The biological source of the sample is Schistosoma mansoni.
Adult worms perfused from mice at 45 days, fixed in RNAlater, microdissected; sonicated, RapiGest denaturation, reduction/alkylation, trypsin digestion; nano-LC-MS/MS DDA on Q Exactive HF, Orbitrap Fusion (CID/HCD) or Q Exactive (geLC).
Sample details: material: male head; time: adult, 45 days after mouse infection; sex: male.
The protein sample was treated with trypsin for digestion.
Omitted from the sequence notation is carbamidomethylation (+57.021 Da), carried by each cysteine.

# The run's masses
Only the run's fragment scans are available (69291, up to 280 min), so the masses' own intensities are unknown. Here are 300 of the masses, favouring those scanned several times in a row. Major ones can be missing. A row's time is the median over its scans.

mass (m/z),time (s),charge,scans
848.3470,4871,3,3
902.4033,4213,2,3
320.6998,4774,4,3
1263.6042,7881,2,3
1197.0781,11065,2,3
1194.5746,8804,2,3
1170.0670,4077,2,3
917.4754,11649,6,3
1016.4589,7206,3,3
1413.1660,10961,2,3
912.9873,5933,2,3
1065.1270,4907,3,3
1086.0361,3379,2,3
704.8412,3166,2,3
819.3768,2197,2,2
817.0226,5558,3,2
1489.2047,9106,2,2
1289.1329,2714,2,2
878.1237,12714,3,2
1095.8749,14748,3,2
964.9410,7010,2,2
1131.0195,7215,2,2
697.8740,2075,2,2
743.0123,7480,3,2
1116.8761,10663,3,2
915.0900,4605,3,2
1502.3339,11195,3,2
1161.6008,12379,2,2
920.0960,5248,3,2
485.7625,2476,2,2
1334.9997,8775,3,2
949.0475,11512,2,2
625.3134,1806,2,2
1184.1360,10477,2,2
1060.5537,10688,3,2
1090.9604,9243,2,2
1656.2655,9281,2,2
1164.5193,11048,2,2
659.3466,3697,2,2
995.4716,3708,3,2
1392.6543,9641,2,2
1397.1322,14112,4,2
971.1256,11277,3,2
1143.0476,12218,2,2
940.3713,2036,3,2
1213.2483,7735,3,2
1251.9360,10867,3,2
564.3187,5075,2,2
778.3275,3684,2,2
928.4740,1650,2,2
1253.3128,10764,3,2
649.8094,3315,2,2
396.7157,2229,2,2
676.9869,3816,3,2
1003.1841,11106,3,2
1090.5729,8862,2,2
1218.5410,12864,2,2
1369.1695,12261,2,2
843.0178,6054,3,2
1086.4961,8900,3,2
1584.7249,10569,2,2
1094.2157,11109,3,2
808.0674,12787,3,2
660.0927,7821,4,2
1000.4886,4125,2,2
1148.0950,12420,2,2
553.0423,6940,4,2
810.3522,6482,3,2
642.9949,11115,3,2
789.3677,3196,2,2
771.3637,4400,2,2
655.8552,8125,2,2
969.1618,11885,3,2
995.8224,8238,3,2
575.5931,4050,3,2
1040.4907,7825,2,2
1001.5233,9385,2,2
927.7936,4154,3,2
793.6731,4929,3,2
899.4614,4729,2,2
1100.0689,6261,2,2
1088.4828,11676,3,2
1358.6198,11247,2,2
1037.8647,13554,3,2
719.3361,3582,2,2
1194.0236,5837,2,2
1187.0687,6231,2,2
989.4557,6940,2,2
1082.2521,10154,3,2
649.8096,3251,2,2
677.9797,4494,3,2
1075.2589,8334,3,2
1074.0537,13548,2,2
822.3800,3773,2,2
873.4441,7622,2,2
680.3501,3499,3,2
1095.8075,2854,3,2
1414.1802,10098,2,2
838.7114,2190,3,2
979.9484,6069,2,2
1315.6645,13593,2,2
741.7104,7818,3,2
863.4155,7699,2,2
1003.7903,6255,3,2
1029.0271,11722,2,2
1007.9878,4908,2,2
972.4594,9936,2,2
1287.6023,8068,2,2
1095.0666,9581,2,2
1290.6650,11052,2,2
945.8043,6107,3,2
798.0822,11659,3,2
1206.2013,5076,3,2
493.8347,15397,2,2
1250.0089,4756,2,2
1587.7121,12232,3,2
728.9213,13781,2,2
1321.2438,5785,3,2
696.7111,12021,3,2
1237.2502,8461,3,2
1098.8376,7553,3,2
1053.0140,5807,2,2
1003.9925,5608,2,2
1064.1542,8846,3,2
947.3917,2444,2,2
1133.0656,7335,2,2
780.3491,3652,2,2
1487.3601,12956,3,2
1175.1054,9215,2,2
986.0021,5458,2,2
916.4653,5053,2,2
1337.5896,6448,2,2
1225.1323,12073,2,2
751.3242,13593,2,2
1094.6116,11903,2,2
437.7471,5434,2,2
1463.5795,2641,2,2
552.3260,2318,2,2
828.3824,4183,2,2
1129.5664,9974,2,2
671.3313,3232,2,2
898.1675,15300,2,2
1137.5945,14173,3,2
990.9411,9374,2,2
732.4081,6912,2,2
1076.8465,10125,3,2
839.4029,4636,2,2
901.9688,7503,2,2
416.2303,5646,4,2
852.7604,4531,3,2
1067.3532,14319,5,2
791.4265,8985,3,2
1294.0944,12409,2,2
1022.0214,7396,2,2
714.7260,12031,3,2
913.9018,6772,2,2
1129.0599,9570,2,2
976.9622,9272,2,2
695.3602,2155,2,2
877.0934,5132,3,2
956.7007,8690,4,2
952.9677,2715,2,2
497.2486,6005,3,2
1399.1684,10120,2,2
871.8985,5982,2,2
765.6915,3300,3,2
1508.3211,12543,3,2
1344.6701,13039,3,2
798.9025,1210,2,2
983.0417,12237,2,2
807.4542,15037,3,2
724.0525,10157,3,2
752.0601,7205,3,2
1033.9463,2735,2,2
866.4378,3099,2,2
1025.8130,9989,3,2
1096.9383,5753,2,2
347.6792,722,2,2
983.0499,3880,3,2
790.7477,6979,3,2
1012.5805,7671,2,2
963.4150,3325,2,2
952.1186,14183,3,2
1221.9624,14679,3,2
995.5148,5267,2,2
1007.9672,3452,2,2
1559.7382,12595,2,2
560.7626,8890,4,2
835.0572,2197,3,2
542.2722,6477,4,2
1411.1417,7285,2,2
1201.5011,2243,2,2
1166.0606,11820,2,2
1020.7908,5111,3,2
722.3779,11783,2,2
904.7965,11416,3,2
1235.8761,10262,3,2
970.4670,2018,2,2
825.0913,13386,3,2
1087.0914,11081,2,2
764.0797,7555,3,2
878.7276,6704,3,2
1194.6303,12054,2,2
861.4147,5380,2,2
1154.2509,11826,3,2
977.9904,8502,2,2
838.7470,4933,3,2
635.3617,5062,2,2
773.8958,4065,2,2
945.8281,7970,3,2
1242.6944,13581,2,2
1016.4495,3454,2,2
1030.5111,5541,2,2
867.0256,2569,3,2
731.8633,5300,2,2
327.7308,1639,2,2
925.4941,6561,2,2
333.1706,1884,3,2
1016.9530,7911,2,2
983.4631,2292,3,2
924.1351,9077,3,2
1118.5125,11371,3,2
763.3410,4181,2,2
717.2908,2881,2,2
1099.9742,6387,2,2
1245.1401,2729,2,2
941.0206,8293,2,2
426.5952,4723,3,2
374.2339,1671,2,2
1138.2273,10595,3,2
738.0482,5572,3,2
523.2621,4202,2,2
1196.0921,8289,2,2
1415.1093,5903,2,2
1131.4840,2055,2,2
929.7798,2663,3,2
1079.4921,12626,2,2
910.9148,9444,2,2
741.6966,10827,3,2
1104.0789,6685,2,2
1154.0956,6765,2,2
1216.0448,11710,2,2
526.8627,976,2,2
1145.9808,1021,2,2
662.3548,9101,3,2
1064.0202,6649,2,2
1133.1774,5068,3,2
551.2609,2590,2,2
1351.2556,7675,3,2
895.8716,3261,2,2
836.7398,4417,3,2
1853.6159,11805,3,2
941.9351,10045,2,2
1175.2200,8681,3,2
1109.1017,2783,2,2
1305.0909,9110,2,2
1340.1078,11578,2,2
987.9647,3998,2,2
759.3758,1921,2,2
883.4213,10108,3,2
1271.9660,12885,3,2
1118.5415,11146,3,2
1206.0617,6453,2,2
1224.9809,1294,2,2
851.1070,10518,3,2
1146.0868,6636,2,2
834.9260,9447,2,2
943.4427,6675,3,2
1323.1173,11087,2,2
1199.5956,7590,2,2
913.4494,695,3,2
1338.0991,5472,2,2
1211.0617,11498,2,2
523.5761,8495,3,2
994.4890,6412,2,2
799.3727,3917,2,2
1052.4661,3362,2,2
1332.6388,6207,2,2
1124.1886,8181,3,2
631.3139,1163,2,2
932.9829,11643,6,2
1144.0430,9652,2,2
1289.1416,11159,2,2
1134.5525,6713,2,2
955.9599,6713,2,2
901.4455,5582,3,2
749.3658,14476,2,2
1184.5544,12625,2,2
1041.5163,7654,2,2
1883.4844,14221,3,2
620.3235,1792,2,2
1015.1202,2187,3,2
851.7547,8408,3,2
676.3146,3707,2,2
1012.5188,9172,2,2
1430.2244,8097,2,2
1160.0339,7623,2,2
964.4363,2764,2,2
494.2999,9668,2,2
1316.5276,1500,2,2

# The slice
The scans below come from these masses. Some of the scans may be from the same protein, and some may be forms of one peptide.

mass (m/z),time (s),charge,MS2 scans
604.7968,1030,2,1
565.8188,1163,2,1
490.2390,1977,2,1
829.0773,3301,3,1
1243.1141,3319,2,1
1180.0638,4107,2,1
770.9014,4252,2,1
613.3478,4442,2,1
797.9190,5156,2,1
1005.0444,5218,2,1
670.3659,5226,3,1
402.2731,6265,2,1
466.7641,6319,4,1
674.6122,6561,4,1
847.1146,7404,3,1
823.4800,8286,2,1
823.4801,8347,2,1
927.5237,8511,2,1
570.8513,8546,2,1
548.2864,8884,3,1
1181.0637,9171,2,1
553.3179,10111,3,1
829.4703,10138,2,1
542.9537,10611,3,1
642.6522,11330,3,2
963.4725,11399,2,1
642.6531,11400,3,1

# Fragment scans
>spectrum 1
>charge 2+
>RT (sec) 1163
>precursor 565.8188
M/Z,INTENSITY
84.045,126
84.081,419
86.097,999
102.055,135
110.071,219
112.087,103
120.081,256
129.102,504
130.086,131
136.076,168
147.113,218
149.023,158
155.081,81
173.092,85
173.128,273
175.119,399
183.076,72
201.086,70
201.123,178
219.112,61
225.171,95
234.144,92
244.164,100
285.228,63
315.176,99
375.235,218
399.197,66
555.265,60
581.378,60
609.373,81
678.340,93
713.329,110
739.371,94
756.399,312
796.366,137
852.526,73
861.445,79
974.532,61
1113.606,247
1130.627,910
Best match: RIAQATDISR
Match confidence: probable, 90%
Protein: Dolichyl-diphosphooligosaccharide--protein glycosyltransferase subunit 2 (G4LWX4)
Ions assigned: 84.045 = imm(Q-NH3), 86.097 = imm(L/I), 112.087 = imm(R-NH3), 175.119 = y1, 375.235 = y3, 739.371 = b7-NH3, 756.399 = b7, 861.445 = y8, 974.532 = y9, 1130.627 = parent

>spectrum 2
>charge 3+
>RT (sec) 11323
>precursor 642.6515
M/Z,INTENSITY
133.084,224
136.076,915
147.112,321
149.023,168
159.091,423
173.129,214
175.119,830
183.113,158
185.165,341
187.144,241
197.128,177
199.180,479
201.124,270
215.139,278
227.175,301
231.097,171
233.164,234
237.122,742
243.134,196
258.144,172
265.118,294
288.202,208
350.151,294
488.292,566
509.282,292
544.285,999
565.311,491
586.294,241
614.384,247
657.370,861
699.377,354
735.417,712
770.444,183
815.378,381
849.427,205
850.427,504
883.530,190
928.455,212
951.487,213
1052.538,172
Best match: TYYWFLTTDGINYLR
Match confidence: confident, 99%
Protein: Putative 40s ribosomal protein S10 (G4VIL3)
Ions assigned: 136.076 = imm(Y), 159.091 = imm(W), 175.119 = y1, 237.122 = a2, 265.118 = b2, 288.202 = y2, 565.311 = y4, 735.417 = y6, 951.487 = y8, 1052.538 = y9
Probable co-eluting peptide: ITGIEDADLILLIGTNPR, charge 3, m/z 642.03; its peaks: 215.139 = b2, 544.285 = y5, 657.370 = y6, 815.378 = b8, 883.530 = y8, 928.455 = b9

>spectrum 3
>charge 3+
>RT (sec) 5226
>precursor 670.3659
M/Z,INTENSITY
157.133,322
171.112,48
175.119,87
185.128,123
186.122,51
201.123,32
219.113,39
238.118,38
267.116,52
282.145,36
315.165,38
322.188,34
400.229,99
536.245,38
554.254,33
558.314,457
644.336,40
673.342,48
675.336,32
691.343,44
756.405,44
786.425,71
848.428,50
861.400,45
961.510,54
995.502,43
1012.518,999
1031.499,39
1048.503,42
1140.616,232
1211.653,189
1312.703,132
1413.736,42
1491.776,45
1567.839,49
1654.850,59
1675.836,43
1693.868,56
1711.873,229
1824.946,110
Best match: AIIGSGPTTAKPEIDHVFR
Match confidence: confident, 99%
Protein: Dolichyl-diphosphooligosaccharide--protein glycosyltransferase subunit 2 (G4LWX4)
Ions assigned: 157.133 = a2, 171.112 = internal-IG, 175.119 = y1, 185.128 = b2, 315.165 = internal-IGSG, 322.188 = y2, 558.314 = y4, 673.342 = y5, 691.343 = internal-PEIDHV, 786.425 = y6, 995.502 = y8-NH3, 1012.518 = y8, 1140.616 = y9, 1211.653 = y10, 1312.703 = y11, 1413.736 = y12, 1654.850 = y15, 1693.868 = y16-H2O, 1711.873 = y16, 1824.946 = y17

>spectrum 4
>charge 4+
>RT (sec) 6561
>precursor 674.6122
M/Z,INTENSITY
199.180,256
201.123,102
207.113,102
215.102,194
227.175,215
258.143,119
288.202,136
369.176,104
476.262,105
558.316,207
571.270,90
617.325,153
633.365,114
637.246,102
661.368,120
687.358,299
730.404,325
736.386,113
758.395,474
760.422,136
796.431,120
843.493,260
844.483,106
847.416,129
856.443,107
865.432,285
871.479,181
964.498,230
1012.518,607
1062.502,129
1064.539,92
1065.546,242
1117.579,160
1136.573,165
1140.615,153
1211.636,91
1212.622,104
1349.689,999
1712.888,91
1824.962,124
Relative to scan 3, this peptide measures about 686.34 Da heavier. The peaks in common include that scan's y4, y8, y9 and y17. Moved by the same mass: that scan's b2 to 871.479 (b8 here).
Best match: RAFTPNAIIGSGPTTAKPEIDHVFR
Match confidence: probable, 90%
Protein: Dolichyl-diphosphooligosaccharide--protein glycosyltransferase subunit 2 (G4LWX4)
Ions assigned: 258.143 = internal-IGS, 476.262 = b4, 558.316 = y4, 687.358 = b6, 730.404 = a7, 758.395 = b7, 856.443 = y16^2+, 871.479 = b8, 1012.518 = y8, 1140.615 = y9, 1824.962 = y17

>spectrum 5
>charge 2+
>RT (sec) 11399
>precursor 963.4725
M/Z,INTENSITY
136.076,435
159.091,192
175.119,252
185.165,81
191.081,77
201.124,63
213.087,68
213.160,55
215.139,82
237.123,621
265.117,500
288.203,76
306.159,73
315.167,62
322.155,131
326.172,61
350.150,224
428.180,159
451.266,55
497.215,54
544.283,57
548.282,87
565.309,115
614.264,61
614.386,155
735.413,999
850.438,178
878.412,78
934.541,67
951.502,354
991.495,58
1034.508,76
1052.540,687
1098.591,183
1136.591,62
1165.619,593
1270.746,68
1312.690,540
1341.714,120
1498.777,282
Same neutral mass as scan 2, in a different charge state. Shared peaks include scan 2's b2, y1, y2, y4, y6 and y9.
Best match: TYYWFLTTDGINYLR
Match confidence: confident, 99%
Protein: Putative 40s ribosomal protein S10 (G4VIL3)
Ions assigned: 136.076 = imm(Y), 159.091 = imm(W), 175.119 = y1, 215.139 = internal-LT, 237.123 = a2, 265.117 = b2, 288.203 = y2, 322.155 = internal-YW-CO, 350.150 = internal-YW, 428.180 = b3, 451.266 = y3, 497.215 = internal-YWF, 548.282 = y4-NH3, 565.309 = y4, 614.264 = b4, 735.413 = y6, 850.438 = y7, 1052.540 = y9, 1165.619 = y10, 1312.690 = y11, 1498.777 = y12

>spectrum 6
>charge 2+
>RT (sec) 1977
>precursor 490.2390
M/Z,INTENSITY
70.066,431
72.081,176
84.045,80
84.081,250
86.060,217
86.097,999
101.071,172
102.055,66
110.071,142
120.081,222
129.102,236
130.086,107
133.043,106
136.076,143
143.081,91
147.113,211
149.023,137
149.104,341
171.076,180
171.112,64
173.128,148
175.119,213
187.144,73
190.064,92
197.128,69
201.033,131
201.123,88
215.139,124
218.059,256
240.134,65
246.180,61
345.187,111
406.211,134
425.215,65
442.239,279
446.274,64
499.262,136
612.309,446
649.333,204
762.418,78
Best match: GCLGSVCVK
Match confidence: confident, 99%
Protein: Dihydropteridine reductase (G4VCD7)
Ions assigned: 72.081 = imm(V), 84.081 = imm(K-NH3), 86.097 = imm(L/I), 129.102 = y1-H2O, 130.086 = y1-NH3, 133.043 = imm(C(cam)), 147.113 = y1, 190.064 = a2, 218.059 = b2, 246.180 = y2, 406.211 = y3, 649.333 = y6, 762.418 = y7

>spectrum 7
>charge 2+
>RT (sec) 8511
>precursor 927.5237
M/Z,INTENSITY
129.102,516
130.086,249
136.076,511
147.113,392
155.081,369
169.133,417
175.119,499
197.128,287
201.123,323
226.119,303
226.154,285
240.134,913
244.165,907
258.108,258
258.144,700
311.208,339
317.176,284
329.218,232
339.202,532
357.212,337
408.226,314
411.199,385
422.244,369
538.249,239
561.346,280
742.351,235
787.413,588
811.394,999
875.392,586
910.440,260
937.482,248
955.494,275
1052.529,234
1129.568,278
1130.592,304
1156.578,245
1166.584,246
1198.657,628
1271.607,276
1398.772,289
Best match: VGTVVSIGGPQQGIFGIPK
Match confidence: probable, 90%
Protein: Palmitoyl-protein thioesterase 1 (A0A3Q0KNT9)
Ions assigned: 129.102 = a2, 130.086 = y1-NH3, 147.113 = y1, 226.154 = y2-H2O, 240.134 = b3-H2O, 244.165 = y2, 258.144 = b3, 329.218 = a4, 339.202 = b4-H2O, 357.212 = b4, 411.199 = internal-GPQQ, 1198.657 = y12, 1398.772 = y14

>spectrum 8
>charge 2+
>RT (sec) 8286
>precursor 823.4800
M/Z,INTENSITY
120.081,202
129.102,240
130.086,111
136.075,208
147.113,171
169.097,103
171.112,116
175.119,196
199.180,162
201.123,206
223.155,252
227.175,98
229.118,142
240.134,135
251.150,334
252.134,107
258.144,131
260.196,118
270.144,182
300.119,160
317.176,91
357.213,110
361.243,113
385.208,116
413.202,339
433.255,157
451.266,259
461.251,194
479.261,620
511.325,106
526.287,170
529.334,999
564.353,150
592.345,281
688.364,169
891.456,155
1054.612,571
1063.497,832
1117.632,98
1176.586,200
Best match: EVLHLPSDIIPATLK
Match confidence: confident, 99%
Protein: Putative 40s ribosomal protein S10 (G4VIL3)
Ions assigned: 129.102 = y1-H2O, 130.086 = y1-NH3, 147.113 = y1, 169.097 = internal-PA, 199.180 = internal-II-CO, 201.123 = a2, 223.155 = internal-LH-CO, 227.175 = internal-II, 229.118 = b2, 251.150 = internal-LH, 252.134 = internal-PAT-H2O, 260.196 = y2, 270.144 = internal-PAT, 300.119 = internal-PSD, 361.243 = y3, 413.202 = internal-LPSD, 451.266 = a4, 461.251 = b4-H2O, 479.261 = b4, 511.325 = y5-H2O, 526.287 = internal-PSDII, 529.334 = y5, 564.353 = a5, 592.345 = b5, 891.456 = b8, 1054.612 = y10, 1117.632 = b10

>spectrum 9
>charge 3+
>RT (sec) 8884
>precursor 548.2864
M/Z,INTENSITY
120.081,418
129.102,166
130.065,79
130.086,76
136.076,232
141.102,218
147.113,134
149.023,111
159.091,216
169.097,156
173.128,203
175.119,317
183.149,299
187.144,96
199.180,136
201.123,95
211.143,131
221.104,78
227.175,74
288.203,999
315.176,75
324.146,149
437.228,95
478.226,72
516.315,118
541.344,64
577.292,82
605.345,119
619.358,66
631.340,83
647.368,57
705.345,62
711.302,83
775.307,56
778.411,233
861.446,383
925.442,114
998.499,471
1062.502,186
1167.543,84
Best match: APILWHM[Oxidation]FDLDLR
Match confidence: confident, 99%
Protein: Dolichyl-diphosphooligosaccharide--protein glycosyltransferase subunit 2 (G4LWX4)
Ions assigned: 120.081 = imm(F), 141.102 = a2, 159.091 = imm(W), 169.097 = b2, 175.119 = y1, 183.149 = internal-PI-CO, 199.180 = internal-IL-CO, 211.143 = internal-PI, 227.175 = internal-IL, 288.203 = y2, 324.146 = internal-WH, 437.228 = internal-LWH, 516.315 = y4, 631.340 = y5, 647.368 = internal-PILWH, 778.411 = y6, 861.446 = y7-CH4SO, 925.442 = y7, 998.499 = y8-CH4SO, 1062.502 = y8

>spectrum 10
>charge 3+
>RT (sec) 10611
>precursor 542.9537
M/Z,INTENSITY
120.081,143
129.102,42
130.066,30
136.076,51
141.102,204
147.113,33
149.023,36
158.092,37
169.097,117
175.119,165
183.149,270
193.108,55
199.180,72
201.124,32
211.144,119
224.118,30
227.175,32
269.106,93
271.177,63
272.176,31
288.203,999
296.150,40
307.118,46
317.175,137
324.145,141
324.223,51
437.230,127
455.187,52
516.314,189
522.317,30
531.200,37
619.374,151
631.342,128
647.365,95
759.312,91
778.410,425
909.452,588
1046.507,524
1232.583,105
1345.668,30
Compared with scan 9, the neutral mass is about 16.00 Da lighter. Recurring here: that scan's b2, y1, y2, y4, y5 and y6. Moved by the same mass: that scan's y7 to 909.452, y8 to 1046.507.
Best match: APILWHMFDLDLR
Match confidence: confident, 99%
Protein: Dolichyl-diphosphooligosaccharide--protein glycosyltransferase subunit 2 (G4LWX4)
Ions assigned: 120.081 = imm(F), 141.102 = a2, 158.092 = y1-NH3, 169.097 = b2, 175.119 = y1, 183.149 = internal-PI-CO, 199.180 = internal-IL-CO, 211.144 = internal-PI, 227.175 = internal-IL, 269.106 = internal-HM, 271.177 = y2-NH3, 288.203 = y2, 296.150 = internal-WH-CO, 324.145 = internal-WH, 437.230 = internal-LWH, 455.187 = internal-WHM, 516.314 = y4, 531.200 = internal-HMFD, 631.342 = y5, 647.365 = internal-PILWH, 778.410 = y6, 909.452 = y7, 1046.507 = y8, 1232.583 = y9, 1345.668 = y10

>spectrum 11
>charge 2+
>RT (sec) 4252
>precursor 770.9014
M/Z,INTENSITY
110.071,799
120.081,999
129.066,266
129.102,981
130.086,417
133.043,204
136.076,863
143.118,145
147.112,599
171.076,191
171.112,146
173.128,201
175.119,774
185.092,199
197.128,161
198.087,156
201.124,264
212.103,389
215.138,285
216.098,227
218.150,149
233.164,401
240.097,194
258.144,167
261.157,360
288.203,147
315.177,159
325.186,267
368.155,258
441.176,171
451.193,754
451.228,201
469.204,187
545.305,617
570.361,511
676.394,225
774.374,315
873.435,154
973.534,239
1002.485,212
Best match: [Gln->pyro-Glu]-QQQTVSSTQPLNVK
Match confidence: probable, 90%
Protein: Dolichyl-diphosphooligosaccharide--protein glycosyltransferase subunit 2 (G4LWX4)
Ions assigned: 129.102 = y1-H2O, 130.086 = y1-NH3, 147.112 = y1, 212.103 = a2, 240.097 = b2, 325.186 = internal-PLN, 368.155 = b3, 451.193 = b4-H2O, 469.204 = b4, 570.361 = y5, 973.534 = y9

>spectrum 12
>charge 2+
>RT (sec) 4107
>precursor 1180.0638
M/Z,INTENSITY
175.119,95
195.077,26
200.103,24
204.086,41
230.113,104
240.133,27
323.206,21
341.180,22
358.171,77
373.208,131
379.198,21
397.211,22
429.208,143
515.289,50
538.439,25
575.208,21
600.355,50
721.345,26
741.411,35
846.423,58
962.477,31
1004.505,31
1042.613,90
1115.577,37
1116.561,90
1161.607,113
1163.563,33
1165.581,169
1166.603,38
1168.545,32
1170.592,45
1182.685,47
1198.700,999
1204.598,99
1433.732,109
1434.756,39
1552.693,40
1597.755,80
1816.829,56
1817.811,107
Best match: TQQAITYTCTETITDEKPEK selected as M+2
Match confidence: probable, 85%
Protein: Dolichyl-diphosphooligosaccharide--protein glycosyltransferase subunit 2 (G4LWX4)
Ions assigned: 230.113 = b2, 358.171 = b3, 373.208 = y3, 429.208 = b4, 846.423 = y7, 1168.545 = b10

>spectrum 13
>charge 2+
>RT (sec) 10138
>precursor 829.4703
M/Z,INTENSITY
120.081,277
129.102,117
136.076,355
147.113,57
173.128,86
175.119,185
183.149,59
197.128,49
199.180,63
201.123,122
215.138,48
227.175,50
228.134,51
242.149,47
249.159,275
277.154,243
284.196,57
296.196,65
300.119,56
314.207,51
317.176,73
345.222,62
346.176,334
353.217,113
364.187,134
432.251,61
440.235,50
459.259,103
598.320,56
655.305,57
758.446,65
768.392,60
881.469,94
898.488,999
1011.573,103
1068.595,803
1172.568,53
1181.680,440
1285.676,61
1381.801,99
Best match: YLSILGLPTFLAGHR
Match confidence: confident, 99%
Protein: Dolichyl-diphosphooligosaccharide--protein glycosyltransferase subunit 2 (G4LWX4)
Ions assigned: 120.081 = imm(F), 136.076 = imm(Y), 173.128 = internal-LS-CO, 175.119 = y1, 199.180 = internal-IL-CO, 201.123 = internal-LS, 227.175 = internal-IL, 242.149 = internal-LAG, 249.159 = a2, 277.154 = b2, 284.196 = internal-ILG, 296.196 = internal-LSI-H2O, 314.207 = internal-LSI, 346.176 = b3-H2O, 364.187 = b3, 440.235 = y4, 459.259 = b4-H2O, 881.469 = y8-NH3, 898.488 = y8, 1011.573 = y9, 1068.595 = y10, 1181.680 = y11, 1381.801 = y13

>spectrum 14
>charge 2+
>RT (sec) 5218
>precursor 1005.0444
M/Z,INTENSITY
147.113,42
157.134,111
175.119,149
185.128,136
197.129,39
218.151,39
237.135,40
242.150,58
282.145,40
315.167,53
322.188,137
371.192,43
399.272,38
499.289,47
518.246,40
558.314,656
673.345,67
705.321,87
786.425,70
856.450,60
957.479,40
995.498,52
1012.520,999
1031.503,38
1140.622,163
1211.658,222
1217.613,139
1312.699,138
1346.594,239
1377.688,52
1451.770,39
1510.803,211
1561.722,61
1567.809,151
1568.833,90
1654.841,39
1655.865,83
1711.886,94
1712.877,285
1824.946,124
Same neutral mass as scan 3, in a different charge state and at about the same time. The peaks in common include scan 3's y6, y8, y9, y10, y11, y15, y16 and y17.
Best match: AIIGSGPTTAKPEIDHVFR
Match confidence: confident, 99%
Protein: Dolichyl-diphosphooligosaccharide--protein glycosyltransferase subunit 2 (G4LWX4)
Ions assigned: 157.134 = a2, 175.119 = y1, 185.128 = b2, 237.135 = internal-HV, 315.167 = internal-IGSG, 322.188 = y2, 371.192 = internal-PTTA, 499.289 = b6, 558.314 = y4, 673.345 = y5, 786.425 = y6, 856.450 = y16^2+, 995.498 = y8-NH3, 1012.520 = y8, 1140.622 = y9, 1211.658 = y10, 1312.699 = y11, 1451.770 = b15, 1510.803 = y13, 1567.809 = y14, 1654.841 = y15, 1711.886 = y16, 1824.946 = y17

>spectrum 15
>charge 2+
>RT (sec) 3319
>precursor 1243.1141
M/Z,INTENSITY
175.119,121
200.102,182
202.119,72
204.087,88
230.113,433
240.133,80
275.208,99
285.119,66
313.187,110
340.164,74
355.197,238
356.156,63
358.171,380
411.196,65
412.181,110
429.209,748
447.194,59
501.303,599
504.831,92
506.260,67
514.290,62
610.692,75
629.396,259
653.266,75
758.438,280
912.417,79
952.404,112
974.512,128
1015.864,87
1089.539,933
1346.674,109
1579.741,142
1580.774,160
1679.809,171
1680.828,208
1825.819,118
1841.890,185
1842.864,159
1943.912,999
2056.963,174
Best match: TQQAITYTCTETITDEKPEKK
Match confidence: confident, 99%
Protein: Dolichyl-diphosphooligosaccharide--protein glycosyltransferase subunit 2 (G4LWX4)
Ions assigned: 200.102 = internal-QA, 202.119 = a2, 230.113 = b2, 275.208 = y2, 313.187 = internal-QAI, 340.164 = b3-H2O, 355.197 = internal-EKP, 358.171 = b3, 411.196 = b4-H2O, 412.181 = b4-NH3, 429.209 = b4, 501.303 = y4, 629.396 = y5, 758.438 = y6, 974.512 = y8, 1679.809 = y14, 1842.864 = y15, 1943.912 = y16

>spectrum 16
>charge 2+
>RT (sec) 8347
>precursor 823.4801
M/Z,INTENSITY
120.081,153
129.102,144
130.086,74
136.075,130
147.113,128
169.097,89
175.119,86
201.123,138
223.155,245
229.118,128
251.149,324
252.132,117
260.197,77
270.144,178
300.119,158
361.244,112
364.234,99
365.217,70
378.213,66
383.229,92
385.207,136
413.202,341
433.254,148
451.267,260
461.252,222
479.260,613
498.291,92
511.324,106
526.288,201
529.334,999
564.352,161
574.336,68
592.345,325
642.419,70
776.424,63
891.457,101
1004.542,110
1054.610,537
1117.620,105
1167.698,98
Same precursor as scan 8. Shared peaks include scan 8's b5, b8, b10, y1, y2, y3, y5 and y10.
Best match: EVLHLPSDIIPATLK
Match confidence: confident, 99%
Protein: Putative 40s ribosomal protein S10 (G4VIL3)
Ions assigned: 129.102 = y1-H2O, 130.086 = y1-NH3, 147.113 = y1, 169.097 = internal-PA, 201.123 = a2, 223.155 = internal-LH-CO, 229.118 = b2, 251.149 = internal-LH, 252.132 = internal-PAT-H2O, 260.197 = y2, 270.144 = internal-PAT, 300.119 = internal-PSD, 361.244 = y3, 364.234 = internal-LHL, 383.229 = internal-IPAT, 413.202 = internal-LPSD, 451.267 = a4, 461.252 = b4-H2O, 479.260 = b4, 511.324 = y5-H2O, 526.288 = internal-PSDII, 529.334 = y5, 564.352 = a5, 574.336 = b5-H2O, 592.345 = b5, 642.419 = y6, 776.424 = b7, 891.457 = b8, 1004.542 = b9, 1054.610 = y10, 1117.620 = b10, 1167.698 = y11

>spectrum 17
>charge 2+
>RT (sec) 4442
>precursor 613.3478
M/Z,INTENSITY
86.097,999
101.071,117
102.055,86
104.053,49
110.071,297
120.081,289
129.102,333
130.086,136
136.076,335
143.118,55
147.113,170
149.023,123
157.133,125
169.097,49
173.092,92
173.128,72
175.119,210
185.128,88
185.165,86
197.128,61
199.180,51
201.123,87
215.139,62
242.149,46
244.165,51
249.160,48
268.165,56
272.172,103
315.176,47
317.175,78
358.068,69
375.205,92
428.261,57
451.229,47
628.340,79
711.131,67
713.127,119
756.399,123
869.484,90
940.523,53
Best match: LATAIQNEIPR
Match confidence: confident, 99%
Protein: Palmitoyl-protein thioesterase 1 (A0A3Q0KNT9)
Ions assigned: 86.097 = imm(L/I), 101.071 = imm(Q), 102.055 = imm(E), 157.133 = a2, 175.119 = y1, 185.128 = b2, 268.165 = b3-H2O, 272.172 = y2, 628.340 = y5, 756.399 = y6, 869.484 = y7, 940.523 = y8

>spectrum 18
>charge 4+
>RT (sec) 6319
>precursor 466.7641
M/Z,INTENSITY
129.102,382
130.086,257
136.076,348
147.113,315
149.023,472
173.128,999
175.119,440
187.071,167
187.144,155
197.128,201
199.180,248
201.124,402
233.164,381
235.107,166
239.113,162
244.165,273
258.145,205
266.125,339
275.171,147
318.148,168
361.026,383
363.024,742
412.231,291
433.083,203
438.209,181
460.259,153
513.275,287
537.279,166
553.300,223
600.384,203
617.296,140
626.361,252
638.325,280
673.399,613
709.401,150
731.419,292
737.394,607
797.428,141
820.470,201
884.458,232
Best match: ISLTAHQVFIQLTHQK
Match confidence: probable, 90%
Protein: Dolichyl-diphosphooligosaccharide--protein glycosyltransferase subunit 2 (G4LWX4)
Ions assigned: 129.102 = y1-H2O, 130.086 = y1-NH3, 147.113 = y1, 173.128 = a2, 201.124 = b2, 258.145 = y2-NH3, 275.171 = y2, 412.231 = y3, 438.209 = internal-TAHQ, 460.259 = y11^3+, 513.275 = y4, 626.361 = y5, 737.394 = y6-NH3

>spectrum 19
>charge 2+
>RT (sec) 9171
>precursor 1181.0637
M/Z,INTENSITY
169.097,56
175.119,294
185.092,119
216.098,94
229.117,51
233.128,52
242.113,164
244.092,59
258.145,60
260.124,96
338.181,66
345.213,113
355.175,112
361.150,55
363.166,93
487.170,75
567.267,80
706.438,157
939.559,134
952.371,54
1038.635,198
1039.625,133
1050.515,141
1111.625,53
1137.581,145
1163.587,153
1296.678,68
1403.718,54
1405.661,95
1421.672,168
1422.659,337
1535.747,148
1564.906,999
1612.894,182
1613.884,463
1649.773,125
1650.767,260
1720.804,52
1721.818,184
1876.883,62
Best match: YSQFLADINQENEINEIYR selected as M+2
Match confidence: likely, 75%
Other possibilities: YSQFLADIN[Deamidated]QENEINEIYR selected as M+1 [unlikely, 10%]
The 1 Da shift has two readings: isotope or deamidation.
Protein: Palmitoyl-protein thioesterase 1 (A0A3Q0KNT9)
Ions assigned (first sequence): 175.119 = y1, 338.181 = y2, 361.150 = b3-H2O, 1050.515 = y8, 1421.672 = y11, 1649.773 = y13, 1650.767 = y13 13C, 1720.804 = y14, 1721.818 = y14 13C

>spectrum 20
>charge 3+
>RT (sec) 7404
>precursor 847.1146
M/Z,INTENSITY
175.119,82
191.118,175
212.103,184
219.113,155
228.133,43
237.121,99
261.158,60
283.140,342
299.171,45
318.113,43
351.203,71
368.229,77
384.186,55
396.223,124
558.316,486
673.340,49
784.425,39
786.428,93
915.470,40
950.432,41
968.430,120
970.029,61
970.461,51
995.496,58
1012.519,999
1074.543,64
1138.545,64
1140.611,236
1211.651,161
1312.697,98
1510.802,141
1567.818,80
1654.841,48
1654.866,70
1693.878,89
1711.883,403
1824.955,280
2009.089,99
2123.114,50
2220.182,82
Relative to scan 4, the neutral mass is about 156.10 Da lighter. Recurring here: scan 4's y4, y8, y9 and y17.
Best match: AFTPNAIIGSGPTTAKPEIDHVFR
Match confidence: confident, 99%
Protein: Dolichyl-diphosphooligosaccharide--protein glycosyltransferase subunit 2 (G4LWX4)
Ions assigned: 175.119 = y1, 191.118 = a2, 212.103 = internal-PN, 219.113 = b2, 283.140 = internal-PNA, 299.171 = internal-NAI, 384.186 = internal-TPNA, 396.223 = internal-PNAI, 558.316 = y4, 673.340 = y5, 784.425 = y14^2+, 786.428 = y6, 915.470 = y7, 995.496 = y8-NH3, 1012.519 = y8, 1140.611 = y9, 1211.651 = y10, 1312.697 = y11, 1510.802 = y13, 1567.818 = y14, 1654.866 = y15, 1693.878 = y16-H2O, 1711.883 = y16, 1824.955 = y17, 2009.089 = y19, 2123.114 = y20, 2220.182 = y21

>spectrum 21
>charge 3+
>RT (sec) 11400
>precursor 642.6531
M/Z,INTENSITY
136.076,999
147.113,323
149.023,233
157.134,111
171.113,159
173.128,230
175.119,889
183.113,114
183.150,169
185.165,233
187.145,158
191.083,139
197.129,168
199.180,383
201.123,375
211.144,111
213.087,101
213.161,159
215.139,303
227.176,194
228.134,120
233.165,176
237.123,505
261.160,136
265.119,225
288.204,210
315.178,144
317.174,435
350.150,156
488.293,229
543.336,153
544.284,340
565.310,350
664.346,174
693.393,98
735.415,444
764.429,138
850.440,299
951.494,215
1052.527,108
Same precursor as scan 2. The peaks in common include that scan's b2, y1, y2, y4, y6, y8 and y9.
Best match: TYYWFLTTDGINYLR
Match confidence: confident, 99%
Protein: Putative 40s ribosomal protein S10 (G4VIL3)
Ions assigned: 136.076 = imm(Y), 171.113 = internal-GI, 175.119 = y1, 187.145 = internal-LT-CO, 197.129 = internal-LT-H2O, 215.139 = internal-LT, 228.134 = internal-IN, 233.165 = internal-FL-CO, 237.123 = a2, 261.160 = internal-FL, 265.119 = b2, 288.204 = y2, 350.150 = internal-YW, 565.310 = y4, 735.415 = y6, 850.440 = y7, 951.494 = y8, 1052.527 = y9

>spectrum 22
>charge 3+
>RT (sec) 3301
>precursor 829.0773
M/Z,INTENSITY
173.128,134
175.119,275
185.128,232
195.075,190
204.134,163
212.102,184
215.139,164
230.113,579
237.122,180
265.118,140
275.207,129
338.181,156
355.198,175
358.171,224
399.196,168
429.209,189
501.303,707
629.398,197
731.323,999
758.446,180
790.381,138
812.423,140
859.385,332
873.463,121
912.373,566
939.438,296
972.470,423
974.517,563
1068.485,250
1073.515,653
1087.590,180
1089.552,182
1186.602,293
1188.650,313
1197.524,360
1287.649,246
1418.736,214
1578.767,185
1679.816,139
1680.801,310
Same neutral mass as scan 15, in a different charge state and at about the same time. Recurring here: that scan's b3, b4, y2, y4, y5, y6, y8 and y14.
Best match: TQQAITYTCTETITDEKPEKK
Match confidence: confident, 99%
Protein: Dolichyl-diphosphooligosaccharide--protein glycosyltransferase subunit 2 (G4LWX4)
Ions assigned: 185.128 = internal-AI, 212.102 = b2-H2O, 215.139 = internal-IT, 230.113 = b2, 237.122 = internal-TY-CO, 265.118 = internal-TY, 275.207 = y2, 355.198 = internal-EKP, 358.171 = b3, 429.209 = b4, 501.303 = y4, 629.398 = y5, 758.446 = y6, 873.463 = y7, 972.470 = y16^2+, 974.517 = y8, 1087.590 = y9, 1188.650 = y10, 1418.736 = y12, 1578.767 = y13, 1679.816 = y14

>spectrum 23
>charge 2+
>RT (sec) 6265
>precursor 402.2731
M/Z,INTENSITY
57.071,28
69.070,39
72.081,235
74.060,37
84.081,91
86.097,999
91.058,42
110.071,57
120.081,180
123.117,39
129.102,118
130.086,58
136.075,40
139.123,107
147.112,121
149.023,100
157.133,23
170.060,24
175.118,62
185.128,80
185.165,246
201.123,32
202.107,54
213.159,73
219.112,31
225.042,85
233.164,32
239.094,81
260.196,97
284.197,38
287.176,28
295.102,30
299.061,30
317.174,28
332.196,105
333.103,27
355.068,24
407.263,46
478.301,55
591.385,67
Best match: IVIAFLK
Match confidence: confident, 99%
Protein: Palmitoyl-protein thioesterase 1 (A0A3Q0KNT9)
Ions assigned: 72.081 = imm(V), 84.081 = imm(K-NH3), 86.097 = imm(L/I), 120.081 = imm(F), 129.102 = y1-H2O, 130.086 = y1-NH3, 147.112 = y1, 157.133 = internal-IA-CO, 185.128 = internal-IA, 185.165 = a2, 213.159 = b2, 219.112 = internal-AF, 260.196 = y2, 284.197 = internal-VIA, 332.196 = internal-IAF, 407.263 = y3, 478.301 = y4, 591.385 = y5

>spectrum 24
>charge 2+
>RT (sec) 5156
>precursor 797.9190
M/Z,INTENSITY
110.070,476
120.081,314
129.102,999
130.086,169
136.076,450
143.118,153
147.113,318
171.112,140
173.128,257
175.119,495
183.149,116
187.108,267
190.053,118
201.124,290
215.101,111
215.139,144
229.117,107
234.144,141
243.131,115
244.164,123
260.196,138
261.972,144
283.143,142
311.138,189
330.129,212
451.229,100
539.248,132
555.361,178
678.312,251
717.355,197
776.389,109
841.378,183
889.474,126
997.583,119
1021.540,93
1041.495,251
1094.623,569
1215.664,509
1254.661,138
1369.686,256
Best match: KCVWSSSIAASLASK
Match confidence: possible, 60%
Protein: Dihydropteridine reductase (G4VCD7), if the peptide is right
Ions assigned: 129.102 = y1-H2O, 130.086 = y1-NH3, 147.113 = y1, 234.144 = y2, 1021.540 = y11

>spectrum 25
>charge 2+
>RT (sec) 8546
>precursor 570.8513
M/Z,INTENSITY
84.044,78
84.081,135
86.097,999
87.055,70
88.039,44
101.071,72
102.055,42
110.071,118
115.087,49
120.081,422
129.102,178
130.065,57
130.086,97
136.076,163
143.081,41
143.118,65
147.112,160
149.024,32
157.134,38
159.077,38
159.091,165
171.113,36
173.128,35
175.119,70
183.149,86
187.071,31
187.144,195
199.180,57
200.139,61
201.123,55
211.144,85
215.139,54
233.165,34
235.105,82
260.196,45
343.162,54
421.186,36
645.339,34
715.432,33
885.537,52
Best match: AALGLLDNIIK
Match confidence: confident, 99%
Protein: DRBM domain-containing protein (A0A5K4F9J3)
Ions assigned: 84.081 = imm(K-NH3), 86.097 = imm(L/I), 87.055 = imm(N), 88.039 = imm(D), 115.087 = a2, 129.102 = y1-H2O, 130.086 = y1-NH3, 143.081 = b2, 147.112 = y1, 260.196 = y2, 343.162 = internal-LDN, 715.432 = y6, 885.537 = y8

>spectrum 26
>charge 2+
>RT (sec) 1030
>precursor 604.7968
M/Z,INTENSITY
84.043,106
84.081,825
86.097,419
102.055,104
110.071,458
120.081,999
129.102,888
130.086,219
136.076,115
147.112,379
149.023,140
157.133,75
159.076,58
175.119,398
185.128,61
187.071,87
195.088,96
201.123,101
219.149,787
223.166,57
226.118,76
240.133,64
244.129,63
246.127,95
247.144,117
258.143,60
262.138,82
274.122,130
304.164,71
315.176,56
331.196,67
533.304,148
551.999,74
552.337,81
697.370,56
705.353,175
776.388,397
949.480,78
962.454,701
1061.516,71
Best match: FVGEAGDETKR
Match confidence: confident, 99%
Protein: Dolichyl-diphosphooligosaccharide--protein glycosyltransferase subunit 2 (G4LWX4)
Ions assigned: 84.043 = imm(E-H2O), 84.081 = imm(K-NH3), 102.055 = imm(E), 120.081 = imm(F), 159.076 = internal-GE-CO, 175.119 = y1, 187.071 = internal-GE, 219.149 = a2, 247.144 = b2, 304.164 = b3, 533.304 = y4, 705.353 = y6, 776.388 = y7, 962.454 = y9, 1061.516 = y10

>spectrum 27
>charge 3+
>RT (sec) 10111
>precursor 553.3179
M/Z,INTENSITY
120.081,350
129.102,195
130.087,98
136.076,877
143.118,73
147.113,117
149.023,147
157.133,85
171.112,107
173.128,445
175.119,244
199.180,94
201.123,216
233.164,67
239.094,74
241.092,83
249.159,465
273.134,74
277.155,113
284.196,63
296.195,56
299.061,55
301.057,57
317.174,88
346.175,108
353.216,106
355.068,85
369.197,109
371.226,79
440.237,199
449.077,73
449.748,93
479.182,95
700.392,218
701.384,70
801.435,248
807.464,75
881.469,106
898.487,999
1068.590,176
The same neutral mass as scan 13, at another charge and at about the same time. Recurring here: scan 13's b2, y1, y4, y8 and y10.
Best match: YLSILGLPTFLAGHR
Match confidence: confident, 99%
Protein: Dolichyl-diphosphooligosaccharide--protein glycosyltransferase subunit 2 (G4LWX4)
Ions assigned: 120.081 = imm(F), 136.076 = imm(Y), 143.118 = internal-LG-CO, 171.112 = internal-LG, 173.128 = internal-LS-CO, 175.119 = y1, 201.123 = internal-LS, 249.159 = a2, 277.155 = b2, 284.196 = internal-ILG, 346.175 = b3-H2O, 369.197 = y3, 371.226 = internal-SILG, 440.237 = y4, 449.748 = y8^2+, 700.392 = y6, 801.435 = y7, 881.469 = y8-NH3, 898.487 = y8, 1068.590 = y10

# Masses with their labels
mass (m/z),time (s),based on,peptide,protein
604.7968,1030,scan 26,FVGEAGDETKR,Dolichyl-diphosphooligosaccharide--protein glycosyltransferase subunit 2 (G4LWX4)
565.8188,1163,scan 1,RIAQATDISR,Dolichyl-diphosphooligosaccharide--protein glycosyltransferase subunit 2 (G4LWX4)
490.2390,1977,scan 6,GCLGSVCVK,Dihydropteridine reductase (G4VCD7)
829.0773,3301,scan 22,TQQAITYTCTETITDEKPEKK,Dolichyl-diphosphooligosaccharide--protein glycosyltransferase subunit 2 (G4LWX4)
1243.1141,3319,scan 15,TQQAITYTCTETITDEKPEKK,Dolichyl-diphosphooligosaccharide--protein glycosyltransferase subunit 2 (G4LWX4)
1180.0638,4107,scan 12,TQQAITYTCTETITDEKPEK selected as M+2,Dolichyl-diphosphooligosaccharide--protein glycosyltransferase subunit 2 (G4LWX4)
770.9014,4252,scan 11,[Gln->pyro-Glu]-QQQTVSSTQPLNVK,Dolichyl-diphosphooligosaccharide--protein glycosyltransferase subunit 2 (G4LWX4)
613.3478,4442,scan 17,LATAIQNEIPR,Palmitoyl-protein thioesterase 1 (A0A3Q0KNT9)
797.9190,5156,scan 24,KCVWSSSIAASLASK (uncertain),"Dihydropteridine reductase (G4VCD7), if the peptide is right"
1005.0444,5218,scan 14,AIIGSGPTTAKPEIDHVFR,Dolichyl-diphosphooligosaccharide--protein glycosyltransferase subunit 2 (G4LWX4)
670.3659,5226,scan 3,AIIGSGPTTAKPEIDHVFR,Dolichyl-diphosphooligosaccharide--protein glycosyltransferase subunit 2 (G4LWX4)
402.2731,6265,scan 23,IVIAFLK,Palmitoyl-protein thioesterase 1 (A0A3Q0KNT9)
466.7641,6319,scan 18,ISLTAHQVFIQLTHQK,Dolichyl-diphosphooligosaccharide--protein glycosyltransferase subunit 2 (G4LWX4)
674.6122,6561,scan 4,RAFTPNAIIGSGPTTAKPEIDHVFR,Dolichyl-diphosphooligosaccharide--protein glycosyltransferase subunit 2 (G4LWX4)
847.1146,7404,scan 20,AFTPNAIIGSGPTTAKPEIDHVFR,Dolichyl-diphosphooligosaccharide--protein glycosyltransferase subunit 2 (G4LWX4)
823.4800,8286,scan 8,EVLHLPSDIIPATLK,Putative 40s ribosomal protein S10 (G4VIL3)
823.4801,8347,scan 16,EVLHLPSDIIPATLK,Putative 40s ribosomal protein S10 (G4VIL3)
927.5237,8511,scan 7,VGTVVSIGGPQQGIFGIPK,Palmitoyl-protein thioesterase 1 (A0A3Q0KNT9)
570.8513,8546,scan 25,AALGLLDNIIK,DRBM domain-containing protein (A0A5K4F9J3)
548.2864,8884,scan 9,APILWHM[Oxidation]FDLDLR,Dolichyl-diphosphooligosaccharide--protein glycosyltransferase subunit 2 (G4LWX4)
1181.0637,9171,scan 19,YSQFLADINQENEINEIYR selected as M+2 (uncertain),Palmitoyl-protein thioesterase 1 (A0A3Q0KNT9)
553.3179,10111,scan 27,YLSILGLPTFLAGHR,Dolichyl-diphosphooligosaccharide--protein glycosyltransferase subunit 2 (G4LWX4)
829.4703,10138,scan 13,YLSILGLPTFLAGHR,Dolichyl-diphosphooligosaccharide--protein glycosyltransferase subunit 2 (G4LWX4)
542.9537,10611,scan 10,APILWHMFDLDLR,Dolichyl-diphosphooligosaccharide--protein glycosyltransferase subunit 2 (G4LWX4)
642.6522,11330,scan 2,TYYWFLTTDGINYLR,Putative 40s ribosomal protein S10 (G4VIL3)
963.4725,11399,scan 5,TYYWFLTTDGINYLR,Putative 40s ribosomal protein S10 (G4VIL3)
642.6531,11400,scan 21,TYYWFLTTDGINYLR,Putative 40s ribosomal protein S10 (G4VIL3)

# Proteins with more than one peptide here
- Scans 1, 3, 4, 9, 10, 11, 12, 13, 14, 15, 18, 20, 22, 26 and 27: 11 peptides of Dolichyl-diphosphooligosaccharide--protein glycosyltransferase subunit 2 (G4LWX4). These scans cover residues 470-506, 541-574, 585-609, 683-697 and 707-720 of its 721 residues.
- Scans 2, 5, 8, 16 and 21: 2 peptides of Putative 40s ribosomal protein S10 (G4VIL3). These scans cover residues 64-93 of its 159 residues.
- Scans 7, 17, 19 and 23: 4 peptides of Palmitoyl-protein thioesterase 1 (A0A3Q0KNT9). These scans cover residues 42-52, 121-139, 187-205 and 290-296 of its 296 residues.